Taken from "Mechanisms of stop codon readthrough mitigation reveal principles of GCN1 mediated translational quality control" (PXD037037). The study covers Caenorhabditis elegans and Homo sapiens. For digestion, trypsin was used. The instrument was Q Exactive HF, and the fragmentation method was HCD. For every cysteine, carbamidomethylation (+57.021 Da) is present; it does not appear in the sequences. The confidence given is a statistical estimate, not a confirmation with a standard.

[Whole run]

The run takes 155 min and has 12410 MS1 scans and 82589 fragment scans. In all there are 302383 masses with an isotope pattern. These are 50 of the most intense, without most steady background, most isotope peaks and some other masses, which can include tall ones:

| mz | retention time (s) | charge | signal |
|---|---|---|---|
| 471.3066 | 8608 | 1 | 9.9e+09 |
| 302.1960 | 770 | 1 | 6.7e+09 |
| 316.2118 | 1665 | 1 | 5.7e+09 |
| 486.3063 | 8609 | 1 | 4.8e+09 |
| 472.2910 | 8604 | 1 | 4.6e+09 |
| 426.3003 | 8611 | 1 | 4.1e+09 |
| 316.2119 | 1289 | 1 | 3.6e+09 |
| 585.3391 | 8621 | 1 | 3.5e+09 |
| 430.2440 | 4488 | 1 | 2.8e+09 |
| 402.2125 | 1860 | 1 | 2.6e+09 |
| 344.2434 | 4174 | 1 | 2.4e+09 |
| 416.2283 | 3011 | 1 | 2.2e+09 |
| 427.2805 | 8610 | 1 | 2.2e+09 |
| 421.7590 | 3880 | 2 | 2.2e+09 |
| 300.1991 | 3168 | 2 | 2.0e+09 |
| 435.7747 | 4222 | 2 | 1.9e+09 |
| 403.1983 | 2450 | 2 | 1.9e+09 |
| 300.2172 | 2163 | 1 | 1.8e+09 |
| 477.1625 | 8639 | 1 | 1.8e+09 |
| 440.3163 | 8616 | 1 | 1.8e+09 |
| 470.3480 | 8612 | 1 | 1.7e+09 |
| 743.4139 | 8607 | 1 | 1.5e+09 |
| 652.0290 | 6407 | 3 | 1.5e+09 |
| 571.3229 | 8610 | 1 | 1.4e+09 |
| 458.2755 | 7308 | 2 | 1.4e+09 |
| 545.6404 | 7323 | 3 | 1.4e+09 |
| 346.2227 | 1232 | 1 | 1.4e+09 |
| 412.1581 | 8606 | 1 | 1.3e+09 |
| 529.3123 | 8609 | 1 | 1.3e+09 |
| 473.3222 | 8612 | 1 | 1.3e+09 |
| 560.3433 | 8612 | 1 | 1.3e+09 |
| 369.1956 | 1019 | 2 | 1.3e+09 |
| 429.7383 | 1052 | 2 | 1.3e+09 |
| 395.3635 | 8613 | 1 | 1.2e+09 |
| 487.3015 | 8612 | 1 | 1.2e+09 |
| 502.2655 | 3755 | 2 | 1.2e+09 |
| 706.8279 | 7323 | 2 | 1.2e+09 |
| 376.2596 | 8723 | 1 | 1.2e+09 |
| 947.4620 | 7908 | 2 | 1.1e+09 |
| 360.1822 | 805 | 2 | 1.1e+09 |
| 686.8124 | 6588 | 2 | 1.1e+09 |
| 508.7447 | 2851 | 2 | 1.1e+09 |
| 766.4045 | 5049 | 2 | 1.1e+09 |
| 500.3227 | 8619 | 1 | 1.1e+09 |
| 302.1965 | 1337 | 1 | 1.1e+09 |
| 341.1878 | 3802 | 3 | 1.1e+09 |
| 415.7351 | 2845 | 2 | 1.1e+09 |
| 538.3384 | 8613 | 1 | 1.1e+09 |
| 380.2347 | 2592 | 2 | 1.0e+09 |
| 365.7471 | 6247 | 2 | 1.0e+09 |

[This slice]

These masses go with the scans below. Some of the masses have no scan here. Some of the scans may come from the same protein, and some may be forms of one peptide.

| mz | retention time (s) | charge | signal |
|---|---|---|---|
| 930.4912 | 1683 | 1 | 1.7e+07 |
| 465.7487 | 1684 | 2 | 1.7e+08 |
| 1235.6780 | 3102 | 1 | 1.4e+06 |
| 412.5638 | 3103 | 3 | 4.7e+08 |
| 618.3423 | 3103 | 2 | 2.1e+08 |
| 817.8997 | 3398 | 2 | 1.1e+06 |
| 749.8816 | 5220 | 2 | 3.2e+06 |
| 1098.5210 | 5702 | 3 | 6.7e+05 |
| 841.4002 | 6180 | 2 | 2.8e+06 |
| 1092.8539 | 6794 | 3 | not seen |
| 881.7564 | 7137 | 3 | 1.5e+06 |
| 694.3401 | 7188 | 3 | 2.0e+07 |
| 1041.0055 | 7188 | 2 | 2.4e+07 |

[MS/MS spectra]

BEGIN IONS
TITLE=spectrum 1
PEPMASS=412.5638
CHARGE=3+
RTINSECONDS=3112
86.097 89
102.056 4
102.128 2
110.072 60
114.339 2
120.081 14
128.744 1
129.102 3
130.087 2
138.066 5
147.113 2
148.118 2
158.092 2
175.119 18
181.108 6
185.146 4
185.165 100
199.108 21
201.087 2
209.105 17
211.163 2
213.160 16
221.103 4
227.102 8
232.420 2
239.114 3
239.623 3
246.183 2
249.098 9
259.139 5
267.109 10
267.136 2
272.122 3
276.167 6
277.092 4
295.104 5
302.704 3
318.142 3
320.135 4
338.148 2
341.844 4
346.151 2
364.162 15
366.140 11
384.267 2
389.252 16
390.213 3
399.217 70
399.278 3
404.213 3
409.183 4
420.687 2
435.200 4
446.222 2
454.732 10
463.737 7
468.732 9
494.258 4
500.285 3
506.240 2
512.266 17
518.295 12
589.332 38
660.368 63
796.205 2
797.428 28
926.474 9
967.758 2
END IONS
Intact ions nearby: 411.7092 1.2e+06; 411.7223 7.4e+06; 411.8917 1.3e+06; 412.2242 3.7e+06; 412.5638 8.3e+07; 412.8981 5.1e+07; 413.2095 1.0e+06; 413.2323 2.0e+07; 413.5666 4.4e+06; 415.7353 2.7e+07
Fragment ions: 86.097 imm(L/I) | 102.056 imm(E) | 110.072 imm(H) | 158.092 y1-NH3 | 175.119 y1 | 181.108 internal-HA-CO | 185.165 a2 | 199.108 internal-PE-CO | 201.087 internal-AE | 209.105 internal-HA | 213.160 b2 | 227.102 internal-PE | 239.114 internal-EH-CO | 249.098 internal-EH-H2O | 259.139 y2-NH3 | 267.109 internal-EH | 276.167 y2 | 320.135 internal-EHA-H2O | 338.148 internal-EHA | 341.844 y9+++ | 346.151 internal-PEH-H2O | 364.162 internal-PEH | 389.252 y3 | 390.213 y7-H2O++ | 399.217 y7++ | 409.183 internal-EHAA | 435.200 internal-PEHA | 454.732 y8-H2O++ | 463.737 y8++ | 500.285 y4-H2O | 506.240 internal-PEHAA | 512.266 y9++ | 518.295 y4 | 589.332 y5 | 660.368 y6 | 797.428 y7 | 926.474 y8
ID: LVPEHAAELTR (99%)

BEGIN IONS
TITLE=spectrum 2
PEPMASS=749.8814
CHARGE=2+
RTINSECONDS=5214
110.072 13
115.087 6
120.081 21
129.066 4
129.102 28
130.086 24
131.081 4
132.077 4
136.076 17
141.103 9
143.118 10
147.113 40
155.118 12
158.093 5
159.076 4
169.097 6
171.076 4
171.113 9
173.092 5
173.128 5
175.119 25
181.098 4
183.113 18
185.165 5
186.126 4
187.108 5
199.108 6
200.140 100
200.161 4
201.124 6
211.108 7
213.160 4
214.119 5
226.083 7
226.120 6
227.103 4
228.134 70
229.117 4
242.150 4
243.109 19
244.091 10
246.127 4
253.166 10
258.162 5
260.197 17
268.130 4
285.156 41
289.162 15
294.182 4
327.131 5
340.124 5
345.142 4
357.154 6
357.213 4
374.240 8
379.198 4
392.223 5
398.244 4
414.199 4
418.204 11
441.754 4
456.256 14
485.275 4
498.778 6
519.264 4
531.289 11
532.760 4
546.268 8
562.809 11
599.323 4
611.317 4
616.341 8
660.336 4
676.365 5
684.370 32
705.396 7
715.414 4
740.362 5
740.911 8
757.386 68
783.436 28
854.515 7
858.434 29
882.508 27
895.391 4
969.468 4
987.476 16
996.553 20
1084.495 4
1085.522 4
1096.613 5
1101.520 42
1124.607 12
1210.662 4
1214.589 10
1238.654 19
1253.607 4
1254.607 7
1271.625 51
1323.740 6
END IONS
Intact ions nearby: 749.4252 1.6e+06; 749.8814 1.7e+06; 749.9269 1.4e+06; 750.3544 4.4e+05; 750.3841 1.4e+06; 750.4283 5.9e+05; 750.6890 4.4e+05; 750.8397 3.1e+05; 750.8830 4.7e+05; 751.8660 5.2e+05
Fragment ions: 143.118 internal-IG-CO | 158.093 y1-NH3 | 171.113 internal-IG | 175.119 y1 | 181.098 internal-TP-H2O | 199.108 internal-TP | 200.140 a2 | 211.108 b2-NH3 | 226.083 internal-NE-H2O | 227.103 internal-PE | 228.134 b2 | 244.091 internal-NE | 268.130 b3-NH3 | 285.156 b3 | 289.162 y2 | 327.131 internal-NET-H2O | 345.142 internal-NET | 379.198 y6++ | 398.244 b4 | 414.199 internal-GLNE | 418.204 y3 | 531.289 y4 | 660.336 y5 | 740.362 y6-NH3 | 757.386 y6 | 858.434 y7 | 969.468 y8-H2O | 987.476 y8 | 1084.495 y9-NH3 | 1101.520 y9 | 1253.607 y11-H2O | 1254.607 y11-NH3 | 1271.625 y11
ID: NIGLNETPEIENR (99%)

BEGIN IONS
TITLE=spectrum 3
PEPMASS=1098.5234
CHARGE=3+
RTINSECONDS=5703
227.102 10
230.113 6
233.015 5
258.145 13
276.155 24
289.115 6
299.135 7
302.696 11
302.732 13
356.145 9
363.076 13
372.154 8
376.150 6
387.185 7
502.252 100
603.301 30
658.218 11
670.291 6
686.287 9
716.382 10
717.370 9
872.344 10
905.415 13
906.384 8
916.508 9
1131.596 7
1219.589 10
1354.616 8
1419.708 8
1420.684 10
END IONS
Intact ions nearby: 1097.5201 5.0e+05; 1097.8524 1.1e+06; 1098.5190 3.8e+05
Fragment ions: 227.102 internal-PE | 258.145 y2-H2O | 276.155 y2 | 289.115 internal-SNS | 356.145 internal-PEE | 372.154 internal-QNE | 376.150 internal-SNSS | 387.185 y3-H2O | 502.252 y4 | 603.301 y5 | 686.287 b6-NH3 | 716.382 y6 | 916.508 y8 | 1131.596 y10 | 1354.616 b12 | 1419.708 y13
ID: AIQNEM[Oxidation]VGHMNLNTSSQSNSSQSLLTPEEK at M+3 (45%); or AIQNEMVGHM[Oxidation]NLNTSSQSNSSQSLLTPEEK at M+3 (40%)
The fragments leave the site open.

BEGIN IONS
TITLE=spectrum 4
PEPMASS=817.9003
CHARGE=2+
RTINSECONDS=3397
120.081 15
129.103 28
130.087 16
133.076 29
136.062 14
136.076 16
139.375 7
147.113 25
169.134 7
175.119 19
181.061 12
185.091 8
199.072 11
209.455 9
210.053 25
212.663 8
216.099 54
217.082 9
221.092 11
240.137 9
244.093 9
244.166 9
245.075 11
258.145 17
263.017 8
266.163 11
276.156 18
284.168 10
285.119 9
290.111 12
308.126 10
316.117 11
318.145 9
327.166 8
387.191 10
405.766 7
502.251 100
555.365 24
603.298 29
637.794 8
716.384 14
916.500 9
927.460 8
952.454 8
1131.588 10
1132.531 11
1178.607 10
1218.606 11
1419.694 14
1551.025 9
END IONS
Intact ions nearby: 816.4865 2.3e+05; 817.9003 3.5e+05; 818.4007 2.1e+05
Fragment ions: 129.103 y1-H2O | 130.087 y1-NH3 | 147.113 y1 | 199.072 b2-NH3 | 216.099 b2 | 258.145 y2-H2O | 276.156 y2 | 285.119 b3-H2O | 387.191 y3-H2O | 502.251 y4 | 603.298 y5 | 716.384 y6 | 916.500 y8 | 1131.588 y10 | 1419.694 y13
ID: SQSNSSQSLLTPEEK (99%)

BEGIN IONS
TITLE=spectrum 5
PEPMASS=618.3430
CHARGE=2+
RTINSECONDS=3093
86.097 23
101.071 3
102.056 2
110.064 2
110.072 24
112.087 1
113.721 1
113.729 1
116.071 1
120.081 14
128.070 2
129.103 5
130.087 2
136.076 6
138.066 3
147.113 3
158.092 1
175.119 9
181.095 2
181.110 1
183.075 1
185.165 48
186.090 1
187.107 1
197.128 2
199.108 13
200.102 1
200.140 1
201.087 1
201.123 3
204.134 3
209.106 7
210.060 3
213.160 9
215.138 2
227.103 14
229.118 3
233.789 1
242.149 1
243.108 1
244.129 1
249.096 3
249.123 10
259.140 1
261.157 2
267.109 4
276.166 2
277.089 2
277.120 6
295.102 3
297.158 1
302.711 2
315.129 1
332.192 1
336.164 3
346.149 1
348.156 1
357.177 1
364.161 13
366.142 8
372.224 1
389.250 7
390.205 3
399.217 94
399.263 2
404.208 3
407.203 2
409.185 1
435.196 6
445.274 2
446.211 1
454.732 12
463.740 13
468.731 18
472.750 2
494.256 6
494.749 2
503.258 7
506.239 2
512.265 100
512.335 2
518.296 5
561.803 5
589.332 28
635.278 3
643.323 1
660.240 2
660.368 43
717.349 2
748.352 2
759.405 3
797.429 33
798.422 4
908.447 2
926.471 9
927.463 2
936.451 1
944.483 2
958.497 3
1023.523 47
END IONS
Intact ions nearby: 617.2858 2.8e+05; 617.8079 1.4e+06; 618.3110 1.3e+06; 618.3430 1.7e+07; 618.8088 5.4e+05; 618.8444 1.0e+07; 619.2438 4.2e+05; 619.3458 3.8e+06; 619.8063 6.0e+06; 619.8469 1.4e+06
The same neutral mass as scan 1, in a different charge state and at about the same time. The peaks in common include scan 1's y4, y5, y6, y7, y7++, y8, y8++ and y9++.
Fragment ions: 86.097 imm(L/I) | 102.056 imm(E) | 110.072 imm(H) | 112.087 imm(R-NH3) | 158.092 y1-NH3 | 175.119 y1 | 183.075 internal-AE-H2O | 185.165 a2 | 197.128 internal-VP | 199.108 internal-PE-CO | 201.087 internal-AE | 213.160 b2 | 215.138 internal-LT | 227.103 internal-PE | 249.096 internal-EH-H2O | 259.140 y2-NH3 | 267.109 internal-EH | 276.166 y2 | 346.149 internal-PEH-H2O | 364.161 internal-PEH | 372.224 y3-NH3 | 389.250 y3 | 399.217 y7++ | 409.185 internal-EHAA | 435.196 internal-PEHA | 454.732 y8-H2O++ | 463.740 y8++ | 503.258 y9-H2O++ | 506.239 internal-PEHAA | 512.265 y9++ | 518.296 y4 | 561.803 y10++ | 589.332 y5 | 635.278 internal-PEHAAE | 660.368 y6 | 797.429 y7 | 926.471 y8 | 1023.523 y9
ID: LVPEHAAELTR (99%)
Probable second peptide in the scan: FEAQANELANK, charge 2, m/z 617.81; its peaks: 147.113 y1 | 261.157 y2 | 277.120 b2 | 332.192 y3 | 348.156 b3 | 445.274 y4 | 759.405 y7 | 958.497 y9

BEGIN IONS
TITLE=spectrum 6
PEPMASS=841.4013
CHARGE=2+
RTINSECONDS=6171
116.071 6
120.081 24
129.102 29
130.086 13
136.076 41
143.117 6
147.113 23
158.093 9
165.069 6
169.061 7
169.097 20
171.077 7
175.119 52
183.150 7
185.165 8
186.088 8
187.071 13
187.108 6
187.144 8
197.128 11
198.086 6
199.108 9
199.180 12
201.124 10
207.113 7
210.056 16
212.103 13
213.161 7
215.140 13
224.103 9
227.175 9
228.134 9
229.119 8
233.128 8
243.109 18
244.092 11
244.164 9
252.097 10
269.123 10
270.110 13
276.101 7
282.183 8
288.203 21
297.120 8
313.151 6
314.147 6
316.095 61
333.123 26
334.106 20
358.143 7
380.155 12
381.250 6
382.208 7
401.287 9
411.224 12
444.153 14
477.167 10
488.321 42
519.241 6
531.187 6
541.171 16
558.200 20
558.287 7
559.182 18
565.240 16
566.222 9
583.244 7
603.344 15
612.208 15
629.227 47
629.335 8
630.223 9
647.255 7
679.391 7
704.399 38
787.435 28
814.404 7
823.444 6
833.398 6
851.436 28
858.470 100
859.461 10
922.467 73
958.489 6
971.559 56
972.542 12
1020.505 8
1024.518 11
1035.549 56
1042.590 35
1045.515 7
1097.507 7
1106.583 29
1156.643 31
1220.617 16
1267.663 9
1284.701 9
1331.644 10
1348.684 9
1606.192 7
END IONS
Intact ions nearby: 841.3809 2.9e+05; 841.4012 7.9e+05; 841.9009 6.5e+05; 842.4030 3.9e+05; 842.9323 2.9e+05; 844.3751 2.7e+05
Fragment ions: 158.093 y1-NH3 | 169.061 b2-H2O | 175.119 y1 | 187.071 b2 | 270.110 b3-CH4SO | 288.203 y2 | 314.147 internal-QNA | 316.095 b3-H2O | 333.123 internal-GM[Oxidation]Q | 334.106 b3 | 401.287 y3 | 444.153 b4-H2O | 488.321 y4 | 558.200 b5-H2O | 559.182 b5-NH3 | 583.244 b6-CH4SO | 603.344 y5 | 629.227 b6-H2O | 630.223 b6-NH3 | 647.255 b6 | 704.399 y6 | 787.435 y7-CH4SO | 851.436 y7 | 858.470 y8-CH4SO | 922.467 y8 | 1035.549 y9 | 1042.590 y10-CH4SO | 1106.583 y10 | 1220.617 y11 | 1331.644 y12-NH3 | 1348.684 y12
ID: EGM[Oxidation]QNALAM[Oxidation]TDSLLR (99%)

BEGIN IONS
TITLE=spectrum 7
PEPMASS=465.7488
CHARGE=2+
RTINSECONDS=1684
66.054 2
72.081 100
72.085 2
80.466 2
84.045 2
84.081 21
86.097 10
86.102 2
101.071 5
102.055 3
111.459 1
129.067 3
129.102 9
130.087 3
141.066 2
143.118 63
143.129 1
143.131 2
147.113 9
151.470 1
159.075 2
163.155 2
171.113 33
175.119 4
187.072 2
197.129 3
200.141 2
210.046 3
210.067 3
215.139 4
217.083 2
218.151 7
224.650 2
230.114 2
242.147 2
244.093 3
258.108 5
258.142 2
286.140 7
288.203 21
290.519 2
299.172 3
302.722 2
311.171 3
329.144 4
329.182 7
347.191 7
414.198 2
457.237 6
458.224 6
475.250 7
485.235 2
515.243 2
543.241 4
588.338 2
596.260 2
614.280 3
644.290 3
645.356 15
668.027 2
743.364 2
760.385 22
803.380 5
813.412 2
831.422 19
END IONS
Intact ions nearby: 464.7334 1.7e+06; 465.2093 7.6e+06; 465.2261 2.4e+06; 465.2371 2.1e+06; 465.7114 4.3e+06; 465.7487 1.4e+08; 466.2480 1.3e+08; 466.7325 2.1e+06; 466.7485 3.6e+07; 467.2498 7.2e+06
Fragment ions: 72.081 imm(V) | 84.045 imm(E-H2O) | 84.081 imm(K-NH3) | 86.097 imm(L/I) | 101.071 imm(Q) | 102.055 imm(E) | 129.102 y1-H2O | 130.087 y1-NH3 | 143.118 a2 | 147.113 y1 | 159.075 internal-AD-CO | 171.113 b2 | 187.072 internal-AD | 200.141 y2-H2O | 218.151 y2 | 230.114 internal-QE-CO | 244.093 internal-ADG | 258.108 internal-QE | 258.142 a3 | 286.140 b3 | 299.172 internal-GLQ | 329.144 internal-QEA | 329.182 y3-H2O | 347.191 y3 | 414.198 internal-DGLQ | 457.237 p-NH3++ | 458.224 y4-NH3 | 475.250 y4 | 588.338 y5 | 645.356 y6 | 743.364 y7-NH3 | 760.385 y7 | 813.412 y8-H2O | 831.422 y8
ID: VADGLQEAK (99%)

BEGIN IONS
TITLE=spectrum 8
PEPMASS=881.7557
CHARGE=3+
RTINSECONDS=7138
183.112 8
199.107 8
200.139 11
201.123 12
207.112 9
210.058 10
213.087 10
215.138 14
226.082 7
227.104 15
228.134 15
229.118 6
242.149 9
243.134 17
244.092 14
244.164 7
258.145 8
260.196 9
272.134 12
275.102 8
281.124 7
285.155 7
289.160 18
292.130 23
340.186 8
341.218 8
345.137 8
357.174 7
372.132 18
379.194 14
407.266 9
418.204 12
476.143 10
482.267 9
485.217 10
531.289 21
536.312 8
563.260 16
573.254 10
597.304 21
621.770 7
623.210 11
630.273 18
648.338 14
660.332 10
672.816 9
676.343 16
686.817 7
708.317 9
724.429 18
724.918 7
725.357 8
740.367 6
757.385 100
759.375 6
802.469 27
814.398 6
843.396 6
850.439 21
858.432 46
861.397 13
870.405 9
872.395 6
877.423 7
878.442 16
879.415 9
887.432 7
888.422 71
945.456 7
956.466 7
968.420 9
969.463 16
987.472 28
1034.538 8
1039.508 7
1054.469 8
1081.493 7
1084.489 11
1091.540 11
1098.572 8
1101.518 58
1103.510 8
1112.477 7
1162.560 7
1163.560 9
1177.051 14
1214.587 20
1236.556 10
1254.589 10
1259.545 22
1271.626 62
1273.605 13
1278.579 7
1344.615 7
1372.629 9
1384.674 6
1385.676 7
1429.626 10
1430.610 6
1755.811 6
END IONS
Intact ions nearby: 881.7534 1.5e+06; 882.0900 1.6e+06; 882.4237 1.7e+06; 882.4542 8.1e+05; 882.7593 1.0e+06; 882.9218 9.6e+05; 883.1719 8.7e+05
Against scan 2, the neutral mass is about 1144.50 Da heavier. The peaks in common include scan 2's y4, y5, y6, y6++, y7, y8, y9 and y11. Moved by the same mass: that scan's b2 to 1372.629 (b11 here), b3 to 1429.626 (b12 here).
Fragment ions: 199.107 internal-TP | 200.139 internal-NI-CO | 213.087 internal-PD | 215.138 internal-EI-CO | 227.104 internal-PE | 228.134 internal-NI | 243.134 internal-EI | 244.092 internal-QN[Deamidated] | 272.134 y2-NH3 | 275.102 b2-NH3 | 285.155 internal-NIG | 289.160 y2 | 292.130 b2 | 340.186 internal-PEI | 345.137 internal-NET | 357.174 internal-LNE | 372.132 internal-PCN | 379.194 y6++ | 418.204 y3 | 485.217 internal-PCNI | 531.289 y4 | 563.260 b4 | 573.254 b9++ | 621.770 b10-NH3++ | 630.273 b10++ | 660.332 y5 | 676.343 b5 | 686.817 b11++ | 740.367 y6-NH3 | 757.385 y6 | 858.432 y7 | 870.405 b7-H2O | 888.422 b7 | 969.463 y8-H2O | 987.472 y8 | 1084.489 y9-NH3 | 1101.518 y9 | 1214.587 y10 | 1254.589 y11-NH3 | 1259.545 b10 | 1271.626 y11 | 1372.629 b11 | 1429.626 b12 | 1755.811 y15
ID: YQN[Deamidated]RIPDPCNIGLNETPEIENR (90%)

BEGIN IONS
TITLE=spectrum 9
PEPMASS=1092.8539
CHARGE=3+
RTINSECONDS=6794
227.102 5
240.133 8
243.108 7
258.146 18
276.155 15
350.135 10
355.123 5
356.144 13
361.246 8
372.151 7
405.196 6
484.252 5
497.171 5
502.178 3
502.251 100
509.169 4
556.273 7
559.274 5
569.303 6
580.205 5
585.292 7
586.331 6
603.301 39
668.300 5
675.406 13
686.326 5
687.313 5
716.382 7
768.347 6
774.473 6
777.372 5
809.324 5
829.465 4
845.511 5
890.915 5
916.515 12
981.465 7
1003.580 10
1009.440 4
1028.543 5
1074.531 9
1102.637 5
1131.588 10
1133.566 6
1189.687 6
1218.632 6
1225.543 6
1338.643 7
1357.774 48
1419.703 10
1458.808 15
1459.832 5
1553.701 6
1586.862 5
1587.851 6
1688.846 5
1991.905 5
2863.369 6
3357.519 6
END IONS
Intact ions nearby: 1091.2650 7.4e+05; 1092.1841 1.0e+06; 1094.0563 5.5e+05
Fragment ions: 227.102 internal-PE | 243.108 internal-QN | 258.146 y2-H2O | 276.155 y2 | 356.144 internal-PEE | 372.151 internal-QNE | 405.196 y3 | 502.251 y4 | 556.273 b5 | 585.292 y5-H2O | 603.301 y5 | 687.313 b6 | 716.382 y6 | 768.347 b14-H2O++ | 777.372 b14++ | 829.465 y7 | 916.515 y8 | 1131.588 y10 | 1218.632 y11 | 1225.543 b11 | 1338.643 b12 | 1419.703 y13 | 1553.701 b14
ID: AIQNEMVGHMNLNTSSQSNSSQSLLTPEEK at M+2 (98%)

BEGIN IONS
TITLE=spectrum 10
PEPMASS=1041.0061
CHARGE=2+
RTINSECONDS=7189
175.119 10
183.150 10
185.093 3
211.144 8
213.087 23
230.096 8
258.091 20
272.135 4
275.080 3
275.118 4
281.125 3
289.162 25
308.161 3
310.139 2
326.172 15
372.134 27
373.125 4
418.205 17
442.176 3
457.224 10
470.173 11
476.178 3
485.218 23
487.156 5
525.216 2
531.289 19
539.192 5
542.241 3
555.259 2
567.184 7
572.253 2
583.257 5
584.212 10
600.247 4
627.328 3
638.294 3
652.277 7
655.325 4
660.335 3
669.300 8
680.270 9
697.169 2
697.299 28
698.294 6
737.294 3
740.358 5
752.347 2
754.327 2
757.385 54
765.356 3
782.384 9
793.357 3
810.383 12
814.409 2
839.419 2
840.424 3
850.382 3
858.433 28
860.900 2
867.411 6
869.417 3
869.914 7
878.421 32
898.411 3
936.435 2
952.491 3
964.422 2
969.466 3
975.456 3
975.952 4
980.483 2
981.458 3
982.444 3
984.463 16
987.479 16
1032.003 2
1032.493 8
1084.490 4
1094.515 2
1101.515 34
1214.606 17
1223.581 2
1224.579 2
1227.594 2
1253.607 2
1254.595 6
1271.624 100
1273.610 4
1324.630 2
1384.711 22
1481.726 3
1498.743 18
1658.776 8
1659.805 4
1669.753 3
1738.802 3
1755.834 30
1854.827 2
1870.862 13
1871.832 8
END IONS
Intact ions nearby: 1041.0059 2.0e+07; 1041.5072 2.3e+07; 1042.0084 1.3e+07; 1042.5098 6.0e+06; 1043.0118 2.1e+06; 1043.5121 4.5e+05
Relative to scan 2, the neutral mass is about 582.25 Da heavier. Shared peaks include scan 2's y3, y4, y5, y6, y7, y8, y9 and y11. Moved by the same mass: that scan's b2 to 810.383 (b7 here), b3 to 867.411 (b8 here), b4 to 980.483 (b9 here).
Fragment ions: 175.119 y1 | 183.150 a2 | 185.093 internal-PD-CO | 211.144 b2 | 213.087 internal-PD | 230.096 internal-PC-CO | 258.091 internal-PC | 272.135 y2-NH3 | 275.080 internal-CN | 289.162 y2 | 308.161 b3-H2O | 310.139 internal-PDP | 326.172 b3 | 372.134 internal-PCN | 418.205 y3 | 470.173 internal-PDPC | 485.218 internal-PCNI | 531.289 y4 | 542.241 internal-PCNIG | 555.259 a5 | 583.257 b5 | 584.212 internal-PDPCN | 655.325 internal-PCNIGL | 660.335 y5 | 669.300 a6 | 680.270 b6-NH3 | 697.299 b6 | 740.358 y6-NH3 | 757.385 y6 | 782.384 a7 | 793.357 b7-NH3 | 810.383 b7 | 840.424 y7-H2O | 850.382 b8-NH3 | 858.433 y7 | 867.411 b8 | 869.417 y15-H2O++ | 869.914 y15-NH3++ | 878.421 y15++ | 952.491 a9 | 969.466 y8-H2O | 975.456 y17-H2O++ | 975.952 y17-NH3++ | 980.483 b9 | 984.463 y17++ | 987.479 y8 | 1032.003 p-H2O++ | 1032.493 p-NH3++ | 1084.490 y9-NH3 | 1101.515 y9 | 1214.606 y10 | 1223.581 b11 | 1224.579 b11 13C | 1253.607 y11-H2O | 1254.595 y11-NH3 | 1271.624 y11 | 1324.630 b12 | 1384.711 y12 | 1481.726 y13-NH3 | 1498.743 y13 | 1658.776 y14 | 1738.802 y15-NH3 | 1755.834 y15 | 1870.862 y16
ID: IPDPCNIGLNETPEIENR (99%)

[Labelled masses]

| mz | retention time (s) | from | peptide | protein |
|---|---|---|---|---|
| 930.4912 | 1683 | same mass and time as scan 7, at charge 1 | VADGLQEAK | atp-5 |
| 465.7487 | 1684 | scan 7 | VADGLQEAK | atp-5 |
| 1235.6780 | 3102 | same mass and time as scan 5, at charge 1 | LVPEHAAELTR | atp-5 |
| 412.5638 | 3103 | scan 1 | LVPEHAAELTR | atp-5 |
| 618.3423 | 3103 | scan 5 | LVPEHAAELTR | atp-5 |
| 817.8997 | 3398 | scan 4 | SQSNSSQSLLTPEEK | pabp-2 |
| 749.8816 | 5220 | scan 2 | NIGLNETPEIENR | atp-5 |
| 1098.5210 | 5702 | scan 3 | AIQNEM[Oxidation]VGHMNLNTSSQSNSSQSLLTPEEK at M+3 (site uncertain) | pabp-2 |
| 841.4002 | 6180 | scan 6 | EGM[Oxidation]QNALAM[Oxidation]TDSLLR | pabp-2 |
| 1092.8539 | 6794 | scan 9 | AIQNEMVGHMNLNTSSQSNSSQSLLTPEEK at M+2 | pabp-2 |
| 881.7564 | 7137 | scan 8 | YQN[Deamidated]RIPDPCNIGLNETPEIENR | atp-5 |
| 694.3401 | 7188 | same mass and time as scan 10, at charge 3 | IPDPCNIGLNETPEIENR | atp-5 |
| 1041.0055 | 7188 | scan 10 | IPDPCNIGLNETPEIENR | atp-5 |

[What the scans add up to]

- Scans 1, 2, 5, 7, 8 and 10: 5 peptides of ATP synthase subunit d, mitochondrial (atp-5, Q17763). These scans cover residues 22-32, 113-121 and 154-175 of its 191 residues.
- Scans 3, 4, 6 and 9: 3 peptides of RRM domain-containing protein (pabp-2, Q93233). These scans cover residues 43-72 and 130-144 of its 205 residues.